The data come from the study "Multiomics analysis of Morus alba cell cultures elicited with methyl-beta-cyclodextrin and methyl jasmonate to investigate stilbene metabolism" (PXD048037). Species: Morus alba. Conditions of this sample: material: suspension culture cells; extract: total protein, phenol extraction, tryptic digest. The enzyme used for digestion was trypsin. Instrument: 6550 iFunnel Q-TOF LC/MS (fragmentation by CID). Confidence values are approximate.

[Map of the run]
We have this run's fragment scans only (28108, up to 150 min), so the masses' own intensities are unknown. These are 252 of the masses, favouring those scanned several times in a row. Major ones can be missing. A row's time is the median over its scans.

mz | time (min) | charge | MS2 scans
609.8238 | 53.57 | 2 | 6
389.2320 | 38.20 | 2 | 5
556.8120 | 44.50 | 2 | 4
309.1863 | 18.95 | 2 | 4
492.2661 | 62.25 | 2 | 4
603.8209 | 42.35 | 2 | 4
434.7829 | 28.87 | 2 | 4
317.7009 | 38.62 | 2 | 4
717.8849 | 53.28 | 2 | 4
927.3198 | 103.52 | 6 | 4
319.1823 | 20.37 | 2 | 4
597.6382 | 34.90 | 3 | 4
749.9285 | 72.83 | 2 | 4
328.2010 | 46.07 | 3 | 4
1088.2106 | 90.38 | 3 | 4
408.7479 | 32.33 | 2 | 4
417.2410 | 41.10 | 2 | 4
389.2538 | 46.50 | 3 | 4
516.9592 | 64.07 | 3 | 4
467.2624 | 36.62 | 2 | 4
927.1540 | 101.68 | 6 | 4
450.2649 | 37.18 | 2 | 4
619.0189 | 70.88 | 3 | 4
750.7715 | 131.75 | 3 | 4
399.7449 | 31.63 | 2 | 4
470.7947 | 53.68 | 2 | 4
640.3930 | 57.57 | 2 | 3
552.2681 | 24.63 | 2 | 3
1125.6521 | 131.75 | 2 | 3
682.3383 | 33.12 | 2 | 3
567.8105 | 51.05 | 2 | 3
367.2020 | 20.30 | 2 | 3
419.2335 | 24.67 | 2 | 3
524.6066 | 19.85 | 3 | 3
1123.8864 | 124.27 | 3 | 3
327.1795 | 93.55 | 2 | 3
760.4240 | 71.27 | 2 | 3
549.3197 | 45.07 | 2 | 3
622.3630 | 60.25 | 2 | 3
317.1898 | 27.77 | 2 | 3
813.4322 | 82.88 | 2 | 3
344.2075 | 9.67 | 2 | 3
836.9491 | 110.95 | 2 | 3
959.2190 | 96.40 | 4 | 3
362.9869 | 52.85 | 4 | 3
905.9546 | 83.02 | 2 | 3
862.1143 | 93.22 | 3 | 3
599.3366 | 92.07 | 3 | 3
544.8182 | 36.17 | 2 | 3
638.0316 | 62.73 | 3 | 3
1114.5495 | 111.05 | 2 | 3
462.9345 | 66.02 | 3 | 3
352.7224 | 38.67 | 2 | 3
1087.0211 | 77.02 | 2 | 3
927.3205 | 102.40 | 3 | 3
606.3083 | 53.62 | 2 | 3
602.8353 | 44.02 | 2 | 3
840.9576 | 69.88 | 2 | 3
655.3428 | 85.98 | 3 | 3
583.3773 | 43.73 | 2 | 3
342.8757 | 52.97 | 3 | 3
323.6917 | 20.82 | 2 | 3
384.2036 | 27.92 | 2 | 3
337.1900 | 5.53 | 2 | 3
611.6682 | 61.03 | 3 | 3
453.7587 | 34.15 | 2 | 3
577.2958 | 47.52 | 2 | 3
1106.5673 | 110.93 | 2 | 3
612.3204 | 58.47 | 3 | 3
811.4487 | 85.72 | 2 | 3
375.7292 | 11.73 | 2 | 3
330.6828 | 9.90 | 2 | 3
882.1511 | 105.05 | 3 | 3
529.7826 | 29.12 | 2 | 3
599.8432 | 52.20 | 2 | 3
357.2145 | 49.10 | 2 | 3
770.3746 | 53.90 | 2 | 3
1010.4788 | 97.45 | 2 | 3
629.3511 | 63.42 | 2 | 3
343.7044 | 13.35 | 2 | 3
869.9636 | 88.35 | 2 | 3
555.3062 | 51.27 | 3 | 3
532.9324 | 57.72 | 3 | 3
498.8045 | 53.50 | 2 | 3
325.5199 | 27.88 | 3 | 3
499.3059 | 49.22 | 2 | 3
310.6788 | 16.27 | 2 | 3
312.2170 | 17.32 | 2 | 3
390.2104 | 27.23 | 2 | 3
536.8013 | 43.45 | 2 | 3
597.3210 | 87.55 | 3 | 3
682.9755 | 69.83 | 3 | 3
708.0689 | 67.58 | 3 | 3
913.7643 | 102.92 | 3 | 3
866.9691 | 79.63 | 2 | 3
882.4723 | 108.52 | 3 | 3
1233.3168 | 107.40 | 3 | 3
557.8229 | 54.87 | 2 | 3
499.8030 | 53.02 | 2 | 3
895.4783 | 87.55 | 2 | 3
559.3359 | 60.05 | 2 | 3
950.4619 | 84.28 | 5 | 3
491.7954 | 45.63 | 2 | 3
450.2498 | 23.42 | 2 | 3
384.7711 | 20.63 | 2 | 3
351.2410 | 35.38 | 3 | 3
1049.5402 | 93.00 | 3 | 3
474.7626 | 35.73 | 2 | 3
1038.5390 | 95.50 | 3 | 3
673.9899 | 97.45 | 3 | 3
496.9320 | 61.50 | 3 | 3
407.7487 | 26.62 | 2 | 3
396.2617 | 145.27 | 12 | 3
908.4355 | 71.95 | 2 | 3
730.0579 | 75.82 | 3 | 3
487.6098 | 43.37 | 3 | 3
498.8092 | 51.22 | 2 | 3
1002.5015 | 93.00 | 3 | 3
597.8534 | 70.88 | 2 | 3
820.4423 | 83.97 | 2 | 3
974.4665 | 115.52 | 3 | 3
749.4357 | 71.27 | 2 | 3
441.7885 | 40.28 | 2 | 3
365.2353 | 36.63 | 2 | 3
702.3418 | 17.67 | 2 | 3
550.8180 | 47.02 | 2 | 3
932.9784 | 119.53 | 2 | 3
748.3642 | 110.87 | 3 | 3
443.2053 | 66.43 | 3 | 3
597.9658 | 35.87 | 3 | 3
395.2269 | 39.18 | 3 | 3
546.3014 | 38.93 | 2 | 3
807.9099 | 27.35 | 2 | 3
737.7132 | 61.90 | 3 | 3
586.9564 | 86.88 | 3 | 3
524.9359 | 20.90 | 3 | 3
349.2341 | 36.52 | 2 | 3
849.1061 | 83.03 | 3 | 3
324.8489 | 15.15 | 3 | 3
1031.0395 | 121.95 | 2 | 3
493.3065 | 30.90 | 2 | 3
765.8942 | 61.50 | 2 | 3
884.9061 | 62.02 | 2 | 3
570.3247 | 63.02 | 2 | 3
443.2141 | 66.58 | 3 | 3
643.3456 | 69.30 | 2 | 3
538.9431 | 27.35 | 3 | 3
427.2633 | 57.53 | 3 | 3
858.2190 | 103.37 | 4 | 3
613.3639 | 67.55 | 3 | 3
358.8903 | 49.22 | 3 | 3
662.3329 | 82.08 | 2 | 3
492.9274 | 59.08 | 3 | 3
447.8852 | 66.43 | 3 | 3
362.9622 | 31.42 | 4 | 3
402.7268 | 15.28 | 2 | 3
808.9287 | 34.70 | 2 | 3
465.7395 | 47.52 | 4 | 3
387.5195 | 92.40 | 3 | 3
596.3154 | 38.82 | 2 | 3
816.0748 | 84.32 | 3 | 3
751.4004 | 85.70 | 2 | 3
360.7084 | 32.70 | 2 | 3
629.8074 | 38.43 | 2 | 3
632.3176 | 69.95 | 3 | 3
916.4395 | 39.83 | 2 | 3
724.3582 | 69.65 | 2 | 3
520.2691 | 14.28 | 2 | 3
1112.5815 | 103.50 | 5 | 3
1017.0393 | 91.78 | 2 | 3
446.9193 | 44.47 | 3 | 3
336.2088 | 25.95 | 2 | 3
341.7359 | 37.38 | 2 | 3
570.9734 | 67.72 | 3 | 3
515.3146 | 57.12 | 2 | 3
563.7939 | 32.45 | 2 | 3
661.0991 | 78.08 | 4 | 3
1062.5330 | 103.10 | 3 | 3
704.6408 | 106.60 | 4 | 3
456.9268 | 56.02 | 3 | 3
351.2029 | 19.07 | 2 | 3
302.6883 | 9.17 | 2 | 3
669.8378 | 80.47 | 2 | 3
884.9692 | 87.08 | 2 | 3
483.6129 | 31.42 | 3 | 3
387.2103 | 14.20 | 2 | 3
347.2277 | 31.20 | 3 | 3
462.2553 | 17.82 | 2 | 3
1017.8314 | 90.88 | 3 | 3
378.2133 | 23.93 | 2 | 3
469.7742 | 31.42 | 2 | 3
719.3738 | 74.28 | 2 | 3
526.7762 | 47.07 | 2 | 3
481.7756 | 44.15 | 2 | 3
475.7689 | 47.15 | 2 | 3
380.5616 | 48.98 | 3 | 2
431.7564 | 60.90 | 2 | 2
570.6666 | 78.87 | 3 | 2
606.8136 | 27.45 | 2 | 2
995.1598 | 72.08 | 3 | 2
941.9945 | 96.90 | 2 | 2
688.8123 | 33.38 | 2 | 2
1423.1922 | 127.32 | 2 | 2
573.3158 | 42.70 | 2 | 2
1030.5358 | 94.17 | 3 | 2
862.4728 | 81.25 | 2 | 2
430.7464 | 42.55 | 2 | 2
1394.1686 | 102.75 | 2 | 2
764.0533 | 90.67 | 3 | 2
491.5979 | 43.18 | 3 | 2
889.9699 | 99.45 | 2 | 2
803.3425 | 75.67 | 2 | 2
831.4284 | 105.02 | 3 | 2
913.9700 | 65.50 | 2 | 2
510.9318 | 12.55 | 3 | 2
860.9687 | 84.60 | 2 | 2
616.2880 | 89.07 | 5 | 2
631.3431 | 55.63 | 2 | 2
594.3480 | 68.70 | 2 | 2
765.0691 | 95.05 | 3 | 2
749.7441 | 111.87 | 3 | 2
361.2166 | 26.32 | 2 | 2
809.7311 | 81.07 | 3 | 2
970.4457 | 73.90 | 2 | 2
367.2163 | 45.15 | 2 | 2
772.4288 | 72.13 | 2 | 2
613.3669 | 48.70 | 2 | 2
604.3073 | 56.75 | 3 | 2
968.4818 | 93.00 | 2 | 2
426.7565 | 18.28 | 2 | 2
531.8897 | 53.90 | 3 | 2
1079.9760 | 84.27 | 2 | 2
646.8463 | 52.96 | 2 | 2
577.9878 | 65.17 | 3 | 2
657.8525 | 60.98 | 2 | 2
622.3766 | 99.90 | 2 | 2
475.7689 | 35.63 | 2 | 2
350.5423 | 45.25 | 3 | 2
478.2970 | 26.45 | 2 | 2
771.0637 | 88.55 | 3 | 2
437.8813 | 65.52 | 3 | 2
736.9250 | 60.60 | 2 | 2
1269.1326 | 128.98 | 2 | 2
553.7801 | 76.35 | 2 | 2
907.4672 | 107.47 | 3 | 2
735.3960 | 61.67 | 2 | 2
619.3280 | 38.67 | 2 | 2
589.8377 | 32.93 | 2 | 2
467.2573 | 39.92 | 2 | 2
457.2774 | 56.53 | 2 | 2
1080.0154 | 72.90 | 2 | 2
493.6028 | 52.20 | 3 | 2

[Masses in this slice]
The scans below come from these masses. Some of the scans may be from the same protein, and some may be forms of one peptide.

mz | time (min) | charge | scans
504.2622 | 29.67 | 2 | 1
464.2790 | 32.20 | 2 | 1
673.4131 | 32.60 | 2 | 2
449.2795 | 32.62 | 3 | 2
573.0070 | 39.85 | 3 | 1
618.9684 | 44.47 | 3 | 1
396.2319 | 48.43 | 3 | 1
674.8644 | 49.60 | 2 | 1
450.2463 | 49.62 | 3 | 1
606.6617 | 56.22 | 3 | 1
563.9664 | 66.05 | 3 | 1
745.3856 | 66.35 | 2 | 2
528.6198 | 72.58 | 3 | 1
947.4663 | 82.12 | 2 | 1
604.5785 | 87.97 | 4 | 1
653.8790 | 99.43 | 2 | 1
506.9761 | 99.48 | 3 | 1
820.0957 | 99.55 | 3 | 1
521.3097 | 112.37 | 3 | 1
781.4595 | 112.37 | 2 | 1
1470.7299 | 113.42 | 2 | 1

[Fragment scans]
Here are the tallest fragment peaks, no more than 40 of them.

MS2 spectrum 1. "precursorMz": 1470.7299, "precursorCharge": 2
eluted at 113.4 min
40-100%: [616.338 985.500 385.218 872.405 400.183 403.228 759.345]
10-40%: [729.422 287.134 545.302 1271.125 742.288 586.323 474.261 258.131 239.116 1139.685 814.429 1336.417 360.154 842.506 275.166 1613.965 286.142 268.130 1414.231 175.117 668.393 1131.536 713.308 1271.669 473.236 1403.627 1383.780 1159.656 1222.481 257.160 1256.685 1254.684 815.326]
Top hit: (ac)-ATANPFDLLLDDDNEDPSLLIAAAQQK (confidence 0.99)
Protein: Hyaluronan/mRNA-binding protein domain-containing protein (L484_024026, W9RPW5, Morus notabilis)
Peak assignments: 616.338 y6, 985.500 b9, 385.218 y3-H2O, 872.405 b8, 400.183 b4, 403.228 y3, 759.345 b7, 729.422 y7, 287.134 int. TAN, 545.302 y5, 1271.125 y23^2+, 586.323 int. PFDLL, 474.261 y4, 1139.685 y11, 360.154 int. PFD, 842.506 y8, 275.166 y2, 286.142 b3, 268.130 b3-H2O, 1414.231 y26^2+, 473.236 int. PFDL, 257.160 y2-H2O, 1254.684 y12

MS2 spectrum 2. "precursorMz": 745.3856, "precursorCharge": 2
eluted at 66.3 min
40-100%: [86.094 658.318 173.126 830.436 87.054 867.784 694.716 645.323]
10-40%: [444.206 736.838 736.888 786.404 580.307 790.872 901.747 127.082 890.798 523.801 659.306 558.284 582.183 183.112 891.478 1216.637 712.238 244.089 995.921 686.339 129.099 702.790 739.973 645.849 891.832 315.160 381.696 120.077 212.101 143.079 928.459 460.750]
Top hit: SINEFLKPAEGER (confidence 0.75)
Protein: Hyaluronan/mRNA-binding protein domain-containing protein (L484_024026, W9RPW5, Morus notabilis), if the peptide is right
Peak assignments: 86.094 L/I immonium, 658.318 y6, 173.126 a2, 87.054 N immonium, 645.323 y11^2+, 444.206 b4, 786.404 y7, 183.112 b2-H2O, 686.339 b6-H2O, 315.160 b3, 120.077 F immonium

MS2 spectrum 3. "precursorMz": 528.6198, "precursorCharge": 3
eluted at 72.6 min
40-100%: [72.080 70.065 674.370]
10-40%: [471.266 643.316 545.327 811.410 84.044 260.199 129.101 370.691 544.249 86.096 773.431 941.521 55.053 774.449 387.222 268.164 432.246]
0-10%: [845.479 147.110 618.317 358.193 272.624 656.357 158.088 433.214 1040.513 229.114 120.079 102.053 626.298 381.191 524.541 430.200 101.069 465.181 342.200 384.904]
Top hit: NPFGQVPAVEIGDLK (confidence 0.99)
Protein: glutathione transferase (L484_009076, W9QLQ7, Morus notabilis)
Peak assignments: 72.080 V immonium, 70.065 P immonium, 674.370 y6, 471.266 y9^2+, 643.316 b6, 545.327 y5, 811.410 b8, 84.044 E-H2O immonium, 260.199 y2, 129.101 y1-H2O, 544.249 b5, 86.096 L/I immonium, 773.431 y7, 941.521 y9, 387.222 y7^2+, 268.164 int. VPA, 432.246 y4, 147.110 y1, 358.193 y3-NH3, 656.357 y6-H2O, 120.079 F immonium, 102.053 E immonium, 626.298 b6-NH3, 101.069 Q immonium, 342.200 int. VEI

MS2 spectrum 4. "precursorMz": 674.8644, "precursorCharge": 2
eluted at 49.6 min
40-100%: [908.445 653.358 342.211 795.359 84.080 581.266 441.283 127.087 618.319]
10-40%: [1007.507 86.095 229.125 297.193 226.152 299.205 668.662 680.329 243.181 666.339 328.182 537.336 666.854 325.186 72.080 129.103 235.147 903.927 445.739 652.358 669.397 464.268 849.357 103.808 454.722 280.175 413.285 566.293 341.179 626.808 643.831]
Top hit: LGK(carb)VLDVYENR (confidence 0.80)
Protein: glutathione transferase (L484_009076, W9QLQ7, Morus notabilis), if the peptide is right
Peak assignments: 908.445 y7, 342.211 b3, 795.359 y6, 581.266 y4, 441.283 b4, 618.319 y10^2+, 1007.507 y8, 86.095 L/I immonium, 680.329 y5, 666.339 parent-NH3^2+, 537.336 b5-NH3, 325.186 b3-NH3, 72.080 V immonium, 652.358 b6-NH3, 669.397 b6, 454.722 y7^2+, 413.285 a4

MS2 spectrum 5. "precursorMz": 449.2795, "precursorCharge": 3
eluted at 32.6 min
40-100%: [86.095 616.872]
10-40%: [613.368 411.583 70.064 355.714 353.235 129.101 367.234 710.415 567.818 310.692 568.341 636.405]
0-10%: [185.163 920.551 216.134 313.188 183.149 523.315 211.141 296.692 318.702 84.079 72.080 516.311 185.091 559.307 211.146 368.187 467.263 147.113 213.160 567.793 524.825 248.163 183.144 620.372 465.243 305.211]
Top hit: LPSKPLPPAQAVK (confidence 0.99)
Protein: Hyaluronan/mRNA-binding protein domain-containing protein (L484_024026, W9RPW5, Morus notabilis)
Peak assignments: 86.095 L/I immonium, 616.872 y12^2+, 613.368 y6, 411.583 y12^3+, 70.064 P immonium, 355.714 y7^2+, 129.101 y1-H2O, 367.234 b7^2+, 710.415 y7, 568.341 y11^2+, 636.405 b6, 920.551 y9, 216.134 int. SK, 313.188 int. PSK, 183.149 a2, 523.315 b5, 211.141 int. PL, 318.702 b6^2+, 72.080 V immonium, 516.311 y5, 185.091 int. PS, 211.146 b2, 467.263 int. PAQAV, 147.113 y1, 524.825 y10^2+, 620.372 int. PSKPLP, 465.243 int. PPAQA

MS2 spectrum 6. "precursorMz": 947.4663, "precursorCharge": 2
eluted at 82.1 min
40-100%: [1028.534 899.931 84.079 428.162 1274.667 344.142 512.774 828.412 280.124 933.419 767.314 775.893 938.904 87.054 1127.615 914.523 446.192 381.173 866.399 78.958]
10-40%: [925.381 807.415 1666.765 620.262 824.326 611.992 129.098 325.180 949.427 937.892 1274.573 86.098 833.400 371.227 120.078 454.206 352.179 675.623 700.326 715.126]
Top hit: DLDFEFVTVDLSTGAHK (confidence 0.90)
Protein: glutathione transferase (L484_009076, W9QLQ7, Morus notabilis)
Peak assignments: 1028.534 y10, 84.079 K-NH3 immonium, 1274.667 y12, 344.142 b3, 828.412 y8, 767.314 b6, 775.893 y14^2+, 1127.615 y11, 866.399 b7, 620.262 b5, 949.427 b8-H2O, 86.098 L/I immonium, 833.400 y15^2+, 120.078 F immonium

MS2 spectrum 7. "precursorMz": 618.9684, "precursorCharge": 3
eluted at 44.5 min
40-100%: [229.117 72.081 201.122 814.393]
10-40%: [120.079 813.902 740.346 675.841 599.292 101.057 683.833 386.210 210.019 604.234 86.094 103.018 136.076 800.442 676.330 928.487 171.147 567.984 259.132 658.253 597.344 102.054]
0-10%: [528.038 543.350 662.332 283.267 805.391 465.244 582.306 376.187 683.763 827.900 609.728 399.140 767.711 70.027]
Top hit: VEFEGNGGHAGAVLMPNR (confidence 0.90)
Protein: Ureidoglycolate hydrolase (L484_016363, W9QEA9, Morus notabilis)
Peak assignments: 229.117 b2, 72.081 V immonium, 201.122 a2, 120.079 F immonium, 813.902 y16^2+, 740.346 y15^2+, 675.841 y14^2+, 386.210 y3, 86.094 L/I immonium, 800.442 y7, 928.487 y9, 259.132 y4^2+, 102.054 E immonium, 805.391 y16-NH3^2+, 376.187 b3

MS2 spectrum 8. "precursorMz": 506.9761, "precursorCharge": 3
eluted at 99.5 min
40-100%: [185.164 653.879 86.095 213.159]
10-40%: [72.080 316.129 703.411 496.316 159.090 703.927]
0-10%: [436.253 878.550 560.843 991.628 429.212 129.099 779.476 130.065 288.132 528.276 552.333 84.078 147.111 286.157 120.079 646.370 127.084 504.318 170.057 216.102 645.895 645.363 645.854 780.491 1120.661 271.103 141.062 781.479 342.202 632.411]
Top hit: LVWELVFKPLFK (confidence 0.99)
Protein: glutathione transferase (L484_009076, W9QLQ7, Morus notabilis)
Peak assignments: 185.164 a2, 653.879 y10^2+, 86.095 L/I immonium, 213.159 b2, 72.080 V immonium, 316.129 int. WE, 703.411 y11^2+, 496.316 y8^2+, 159.090 W immonium, 436.253 y10^3+, 878.550 y7, 560.843 y9^2+, 991.628 y8, 429.212 int. WEL, 779.476 y6, 288.132 int. WE-CO, 528.276 b4, 552.333 y9-NH3^2+, 147.111 y1, 120.079 F immonium, 504.318 y4, 645.363 y10-NH3^2+, 1120.661 y9, 342.202 int. ELV, 632.411 y5

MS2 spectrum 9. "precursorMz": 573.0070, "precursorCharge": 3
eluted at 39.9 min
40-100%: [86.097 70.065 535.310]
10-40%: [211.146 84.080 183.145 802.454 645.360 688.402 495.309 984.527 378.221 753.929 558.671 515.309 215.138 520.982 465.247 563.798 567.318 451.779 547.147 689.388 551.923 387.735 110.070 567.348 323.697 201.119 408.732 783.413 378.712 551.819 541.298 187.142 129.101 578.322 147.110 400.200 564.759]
Top hit: LPSKPLPPAQAVK(carb)EAK (confidence 0.25) / LPSKPLPPAQAVKEAK(carb) (confidence 0.10)
Too few site-determining ions to place the modification firmly.
Protein: Hyaluronan/mRNA-binding protein domain-containing protein (L484_024026, W9RPW5, Morus notabilis), if the peptide is right
Peak assignments for the first candidate: 86.097 L/I immonium, 70.065 P immonium, 535.310 y15^3+, 211.146 b2, 84.080 K-NH3 immonium, 183.145 a2, 802.454 y15^2+, 688.402 y6, 984.527 y9, 753.929 y14^2+, 515.309 b10^2+, 465.247 int. PPAQA, 567.318 parent-NH3^3+, 201.119 y2-NH3, 408.732 y7^2+, 541.298 y10^2+, 129.101 y1-H2O, 147.110 y1

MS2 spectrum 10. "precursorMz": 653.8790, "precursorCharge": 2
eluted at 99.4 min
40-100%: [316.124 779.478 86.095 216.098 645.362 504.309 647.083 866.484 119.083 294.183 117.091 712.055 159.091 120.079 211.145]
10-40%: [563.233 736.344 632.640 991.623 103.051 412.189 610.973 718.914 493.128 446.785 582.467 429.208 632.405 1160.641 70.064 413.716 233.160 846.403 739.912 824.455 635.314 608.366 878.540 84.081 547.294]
Against scan 8, the neutral mass is about 212.16 Da lighter. Recurring here: that scan's y4, y5, y6, y7 and y8.
Top hit: WELVFKPLFK (confidence 0.99)
Protein: glutathione transferase (L484_009076, W9QLQ7, Morus notabilis)
Peak assignments: 316.124 b2, 779.478 y6, 86.095 L/I immonium, 645.362 parent-NH3^2+, 504.309 y4, 294.183 y2, 159.091 W immonium, 120.079 F immonium, 991.623 y8, 429.208 b3, 632.405 y5, 1160.641 b9, 70.064 P immonium, 878.540 y7, 84.081 K-NH3 immonium

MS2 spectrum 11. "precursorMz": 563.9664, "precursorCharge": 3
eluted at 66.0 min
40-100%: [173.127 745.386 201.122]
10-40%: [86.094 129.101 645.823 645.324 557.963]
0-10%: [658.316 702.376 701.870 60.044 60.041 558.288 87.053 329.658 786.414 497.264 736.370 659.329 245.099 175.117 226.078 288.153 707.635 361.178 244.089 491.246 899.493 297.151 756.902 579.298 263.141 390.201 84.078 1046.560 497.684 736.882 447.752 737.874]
Top hit: SLSINEFLKPAEGER (confidence 0.99)
Protein: Hyaluronan/mRNA-binding protein domain-containing protein (L484_024026, W9RPW5, Morus notabilis)
Peak assignments: 173.127 a2, 745.386 y13^2+, 201.122 b2, 86.094 L/I immonium, 645.823 y11^2+ isotope, 645.324 y11^2+, 557.963 parent-H2O^3+, 658.316 y6, 702.376 y12^2+ isotope, 701.870 y12^2+, 60.044 a1, 558.288 parent-NH3^3+, 87.053 N immonium, 329.658 y6^2+, 786.414 y7, 497.264 b5-H2O, 736.370 y13-H2O^2+, 175.117 y1, 288.153 b3, 361.178 y3, 899.493 y8, 579.298 y10-H2O^2+, 390.201 int. EFL, 1046.560 y9, 736.882 y13-NH3^2+

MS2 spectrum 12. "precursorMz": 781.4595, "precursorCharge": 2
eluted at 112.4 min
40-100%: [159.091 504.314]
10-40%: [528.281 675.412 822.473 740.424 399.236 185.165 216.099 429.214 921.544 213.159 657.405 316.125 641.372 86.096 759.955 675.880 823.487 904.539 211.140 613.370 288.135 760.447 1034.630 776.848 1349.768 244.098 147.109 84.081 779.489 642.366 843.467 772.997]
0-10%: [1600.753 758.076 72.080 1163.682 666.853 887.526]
Compared with scan 8, the neutral mass is about 43.00 Da heavier. The peaks in common include scan 8's b2, b4 and y4. Shifted by that mass: scan 8's y5 to 675.412, y6 to 822.473, y7 to 921.544, y8 to 1034.630, y9 to 1163.682.
Top hit: LVWELVFK(carb)PLFK (confidence 0.90)
Protein: glutathione transferase (L484_009076, W9QLQ7, Morus notabilis)
Peak assignments: 159.091 W immonium, 504.314 y4, 528.281 b4, 675.412 y5, 822.473 y6, 740.424 b6, 399.236 b3, 185.165 a2, 921.544 y7, 213.159 b2, 316.125 int. WE, 641.372 b5, 86.096 L/I immonium, 904.539 y7-NH3, 613.370 a5, 1034.630 y8, 1349.768 y10, 84.081 K-NH3 immonium, 72.080 V immonium, 1163.682 y9, 666.853 y10-NH3^2+

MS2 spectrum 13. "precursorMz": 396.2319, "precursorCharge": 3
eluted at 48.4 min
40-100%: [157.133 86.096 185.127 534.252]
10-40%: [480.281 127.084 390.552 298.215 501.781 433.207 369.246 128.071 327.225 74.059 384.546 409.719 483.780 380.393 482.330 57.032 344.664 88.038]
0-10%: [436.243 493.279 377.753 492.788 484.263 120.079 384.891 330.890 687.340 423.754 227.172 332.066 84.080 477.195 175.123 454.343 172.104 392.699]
Top hit: ALLALK(carb)TEER (confidence 0.90)
Protein: Hyaluronan/mRNA-binding protein domain-containing protein (L484_024026, W9RPW5, Morus notabilis)
Peak assignments: 157.133 a2, 86.096 L/I immonium, 185.127 b2, 534.252 y4, 390.552 parent-NH3^3+, 298.215 b3, 501.781 y8^2+, 433.207 y3, 369.246 b4, 327.225 b6^2+, 74.059 T immonium, 409.719 y6^2+, 482.330 b5, 344.664 y5-NH3^2+, 436.243 y7-H2O^2+, 687.340 y5-H2O

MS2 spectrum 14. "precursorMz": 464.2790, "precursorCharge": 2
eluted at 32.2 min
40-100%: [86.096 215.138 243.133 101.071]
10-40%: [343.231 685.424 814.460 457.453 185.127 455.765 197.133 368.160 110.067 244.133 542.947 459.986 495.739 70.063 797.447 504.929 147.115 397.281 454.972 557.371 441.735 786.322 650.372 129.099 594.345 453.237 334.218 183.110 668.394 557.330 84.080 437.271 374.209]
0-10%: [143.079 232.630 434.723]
Top hit: LEQTLPVK (confidence 0.99)
Protein: SART-1 family protein DOT2 (L484_015280, W9RQZ6, Morus notabilis)
Peak assignments: 86.096 L/I immonium, 215.138 a2, 243.133 b2, 101.071 Q immonium, 343.231 y3, 685.424 y6, 814.460 y7, 455.765 parent-NH3^2+, 70.063 P immonium, 797.447 y7-NH3, 147.115 y1, 557.371 y5, 668.394 y6-NH3, 84.080 K-NH3 immonium

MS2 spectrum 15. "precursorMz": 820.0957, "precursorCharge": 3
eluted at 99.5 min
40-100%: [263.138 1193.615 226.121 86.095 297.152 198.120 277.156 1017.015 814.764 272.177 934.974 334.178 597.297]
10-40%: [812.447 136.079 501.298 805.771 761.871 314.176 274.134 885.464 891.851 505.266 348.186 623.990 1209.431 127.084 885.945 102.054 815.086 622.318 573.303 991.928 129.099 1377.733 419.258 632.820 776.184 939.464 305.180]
Top hit: K(carb)AALYVWLEVEAHQFEPVASK (confidence 0.40)
Protein: glutathione transferase (L484_009076, W9QLQ7, Morus notabilis), if the peptide is right
Peak assignments: 226.121 b2-NH3, 86.095 L/I immonium, 297.152 b3-NH3, 934.974 y16^2+, 501.298 y5, 314.176 b3, 348.186 int. ALY, 102.054 E immonium, 573.303 b5-NH3, 305.180 y3

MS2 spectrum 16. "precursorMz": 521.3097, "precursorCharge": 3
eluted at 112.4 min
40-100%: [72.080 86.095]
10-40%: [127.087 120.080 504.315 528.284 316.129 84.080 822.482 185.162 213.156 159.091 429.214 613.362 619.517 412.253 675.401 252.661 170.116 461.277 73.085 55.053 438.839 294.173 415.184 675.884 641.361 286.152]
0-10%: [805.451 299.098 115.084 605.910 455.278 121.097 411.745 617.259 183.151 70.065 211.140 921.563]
Top hit: LVWELVFK(carb)PLFK (confidence 0.40)
Protein: glutathione transferase (L484_009076, W9QLQ7, Morus notabilis), if the peptide is right
Peak assignments: 72.080 V immonium, 86.095 L/I immonium, 120.080 F immonium, 504.315 y4, 528.284 b4, 316.129 int. WE, 84.080 K-NH3 immonium, 822.482 y6, 185.162 a2, 213.156 b2, 159.091 W immonium, 429.214 int. WEL, 613.362 a5, 252.661 y4^2+, 461.277 y7^2+, 73.085 V immonium isotope, 641.361 b5, 286.152 int. VW, 805.451 y6-NH3, 411.745 y6^2+, 70.065 P immonium

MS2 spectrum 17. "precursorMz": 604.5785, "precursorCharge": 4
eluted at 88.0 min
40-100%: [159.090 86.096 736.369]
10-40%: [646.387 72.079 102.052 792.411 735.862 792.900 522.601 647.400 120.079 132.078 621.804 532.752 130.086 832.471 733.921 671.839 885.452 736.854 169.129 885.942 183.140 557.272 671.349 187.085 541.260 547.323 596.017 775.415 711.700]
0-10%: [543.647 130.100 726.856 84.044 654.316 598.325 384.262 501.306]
Top hit: KAALYVWLEVEAHQFEPVASK (confidence 0.90)
Protein: glutathione transferase (L484_009076, W9QLQ7, Morus notabilis)
Peak assignments: 159.090 W immonium, 86.096 L/I immonium, 646.387 b6, 72.079 V immonium, 792.411 y14^2+, 735.862 y13^2+, 120.079 F immonium, 621.804 y11^2+, 130.086 y1-NH3, 832.471 b7, 885.452 y15^2+, 671.349 y12^2+, 547.323 b5, 726.856 y13-H2O^2+, 84.044 E-H2O immonium, 384.262 b4, 501.306 y5

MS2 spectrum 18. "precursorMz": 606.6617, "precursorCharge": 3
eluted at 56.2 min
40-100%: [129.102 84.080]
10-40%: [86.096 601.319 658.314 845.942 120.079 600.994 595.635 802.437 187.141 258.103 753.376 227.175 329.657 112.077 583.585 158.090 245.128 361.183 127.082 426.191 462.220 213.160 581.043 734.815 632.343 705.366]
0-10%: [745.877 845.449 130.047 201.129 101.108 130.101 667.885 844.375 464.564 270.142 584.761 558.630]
Against scan 11, the neutral mass is about 128.09 Da heavier. Recurring here: that scan's y3, y6 and y6^2+.
Top hit: KSLSINEFLKPAEGER (confidence 0.60)
Protein: Hyaluronan/mRNA-binding protein domain-containing protein (L484_024026, W9RPW5, Morus notabilis), if the peptide is right
Peak assignments: 84.080 K-NH3 immonium, 86.096 L/I immonium, 658.314 y6, 120.079 F immonium, 600.994 parent-NH3^3+, 329.657 y6^2+, 158.090 y1-NH3, 361.183 y3, 845.449 y15^2+, 101.108 a1

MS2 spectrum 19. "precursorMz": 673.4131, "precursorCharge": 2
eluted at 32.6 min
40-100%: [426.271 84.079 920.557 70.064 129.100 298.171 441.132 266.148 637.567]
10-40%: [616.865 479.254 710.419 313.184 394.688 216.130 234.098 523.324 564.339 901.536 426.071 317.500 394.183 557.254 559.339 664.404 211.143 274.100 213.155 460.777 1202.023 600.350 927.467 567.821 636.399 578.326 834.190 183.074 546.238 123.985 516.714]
The same neutral mass as scan 5, at another charge and at about the same time. Recurring here: that scan's b2, b5, b6, y7, y9 and y12^2+.
Top hit: LPSKPLPPAQAVK (confidence 0.99)
Protein: Hyaluronan/mRNA-binding protein domain-containing protein (L484_024026, W9RPW5, Morus notabilis)
Peak assignments: 426.271 b4, 84.079 K-NH3 immonium, 920.557 y9, 70.064 P immonium, 129.100 y1-H2O, 298.171 b3, 266.148 int. PPA, 616.865 y12^2+, 710.419 y7, 313.184 int. PSK, 216.130 int. SK, 523.324 b5, 901.536 b9, 559.339 y11-H2O^2+, 664.404 parent-H2O^2+, 211.143 b2, 460.777 y9^2+, 600.350 b12^2+, 636.399 b6

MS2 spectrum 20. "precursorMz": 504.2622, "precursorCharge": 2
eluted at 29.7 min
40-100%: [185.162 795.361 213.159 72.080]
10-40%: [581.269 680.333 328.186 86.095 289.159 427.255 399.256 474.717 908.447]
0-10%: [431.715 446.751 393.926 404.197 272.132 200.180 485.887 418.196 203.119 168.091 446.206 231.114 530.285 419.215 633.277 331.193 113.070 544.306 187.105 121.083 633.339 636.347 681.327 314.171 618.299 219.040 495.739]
Top hit: VLDVYENR (confidence 0.99)
Protein: glutathione transferase (L484_009076, W9QLQ7, Morus notabilis)
Peak assignments: 185.162 a2, 795.361 y6, 213.159 b2, 72.080 V immonium, 581.269 y4, 680.333 y5, 328.186 b3, 86.095 L/I immonium, 289.159 y2, 427.255 b4, 399.256 a4, 908.447 y7, 272.132 y2-NH3, 446.206 y7-NH3^2+

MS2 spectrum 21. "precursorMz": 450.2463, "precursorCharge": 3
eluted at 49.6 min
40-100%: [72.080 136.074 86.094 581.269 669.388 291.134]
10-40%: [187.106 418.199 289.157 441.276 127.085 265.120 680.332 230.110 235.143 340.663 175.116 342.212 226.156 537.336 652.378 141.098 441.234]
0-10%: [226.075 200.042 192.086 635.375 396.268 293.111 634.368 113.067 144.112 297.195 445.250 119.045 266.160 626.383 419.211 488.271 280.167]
Top hit: (carb)-LGKVLDVYENR (confidence 0.50) / LGK(carb)VLDVYENR (confidence 0.40)
Too few site-determining ions to place the modification firmly.
Protein: glutathione transferase (L484_009076, W9QLQ7, Morus notabilis)
Peak assignments for the first candidate: 72.080 V immonium, 136.074 Y immonium, 86.094 L/I immonium, 581.269 y4, 669.388 b6, 291.134 y4^2+, 418.199 y3, 289.157 y2, 441.276 b4, 680.332 y5, 340.663 y5^2+, 175.116 y1, 342.212 b3, 537.336 b5-NH3, 652.378 b6-NH3, 293.111 int. YE

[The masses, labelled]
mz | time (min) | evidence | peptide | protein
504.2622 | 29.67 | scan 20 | VLDVYENR | glutathione transferase (W9QLQ7)
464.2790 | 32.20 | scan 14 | LEQTLPVK | SART-1 family protein DOT2 (W9RQZ6)
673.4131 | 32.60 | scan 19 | LPSKPLPPAQAVK | Hyaluronan/mRNA-binding protein domain-containing protein (W9RPW5)
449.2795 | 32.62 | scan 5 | LPSKPLPPAQAVK | Hyaluronan/mRNA-binding protein domain-containing protein (W9RPW5)
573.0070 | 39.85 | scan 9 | LPSKPLPPAQAVK(carb)EAK (only a guess) | Hyaluronan/mRNA-binding protein domain-containing protein (W9RPW5), if the peptide is right
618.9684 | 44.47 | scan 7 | VEFEGNGGHAGAVLMPNR | Ureidoglycolate hydrolase (W9QEA9)
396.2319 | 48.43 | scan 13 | ALLALK(carb)TEER | Hyaluronan/mRNA-binding protein domain-containing protein (W9RPW5)
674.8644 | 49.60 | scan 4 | LGK(carb)VLDVYENR (uncertain) | glutathione transferase (W9QLQ7), if the peptide is right
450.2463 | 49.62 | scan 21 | (carb)-LGKVLDVYENR (site uncertain) | glutathione transferase (W9QLQ7)
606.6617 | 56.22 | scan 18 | KSLSINEFLKPAEGER (uncertain) | Hyaluronan/mRNA-binding protein domain-containing protein (W9RPW5), if the peptide is right
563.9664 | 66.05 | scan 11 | SLSINEFLKPAEGER | Hyaluronan/mRNA-binding protein domain-containing protein (W9RPW5)
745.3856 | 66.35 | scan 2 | SINEFLKPAEGER (uncertain) | Hyaluronan/mRNA-binding protein domain-containing protein (W9RPW5), if the peptide is right
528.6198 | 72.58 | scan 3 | NPFGQVPAVEIGDLK | glutathione transferase (W9QLQ7)
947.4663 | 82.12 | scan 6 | DLDFEFVTVDLSTGAHK | glutathione transferase (W9QLQ7)
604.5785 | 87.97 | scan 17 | KAALYVWLEVEAHQFEPVASK | glutathione transferase (W9QLQ7)
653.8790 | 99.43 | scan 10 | WELVFKPLFK | glutathione transferase (W9QLQ7)
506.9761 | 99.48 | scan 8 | LVWELVFKPLFK | glutathione transferase (W9QLQ7)
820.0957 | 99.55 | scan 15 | K(carb)AALYVWLEVEAHQFEPVASK (only a guess) | glutathione transferase (W9QLQ7), if the peptide is right
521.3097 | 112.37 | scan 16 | LVWELVFK(carb)PLFK (only a guess) | glutathione transferase (W9QLQ7), if the peptide is right
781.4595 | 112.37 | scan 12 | LVWELVFK(carb)PLFK | glutathione transferase (W9QLQ7)
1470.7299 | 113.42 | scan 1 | (ac)-ATANPFDLLLDDDNEDPSLLIAAAQQK | Hyaluronan/mRNA-binding protein domain-containing protein (W9RPW5)

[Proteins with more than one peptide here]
- Scans 1, 5, 11, 13 and 19: 4 peptides of Hyaluronan/mRNA-binding protein domain-containing protein (L484_024026, W9RPW5, Morus notabilis). These scans cover residues 2-28, 51-63, 277-286 and 332-346 of its 463 residues. Scans 2, 9 and 18 may belong here too.
- Scans 3, 6, 8, 10, 12, 17, 20 and 21: 7 peptides of glutathione transferase (L484_009076, W9QLQ7, Morus notabilis). These scans cover residues 26-42, 50-64, 138-170 and 185-195 of its 257 residues. Scans 4, 15 and 16 may belong here too.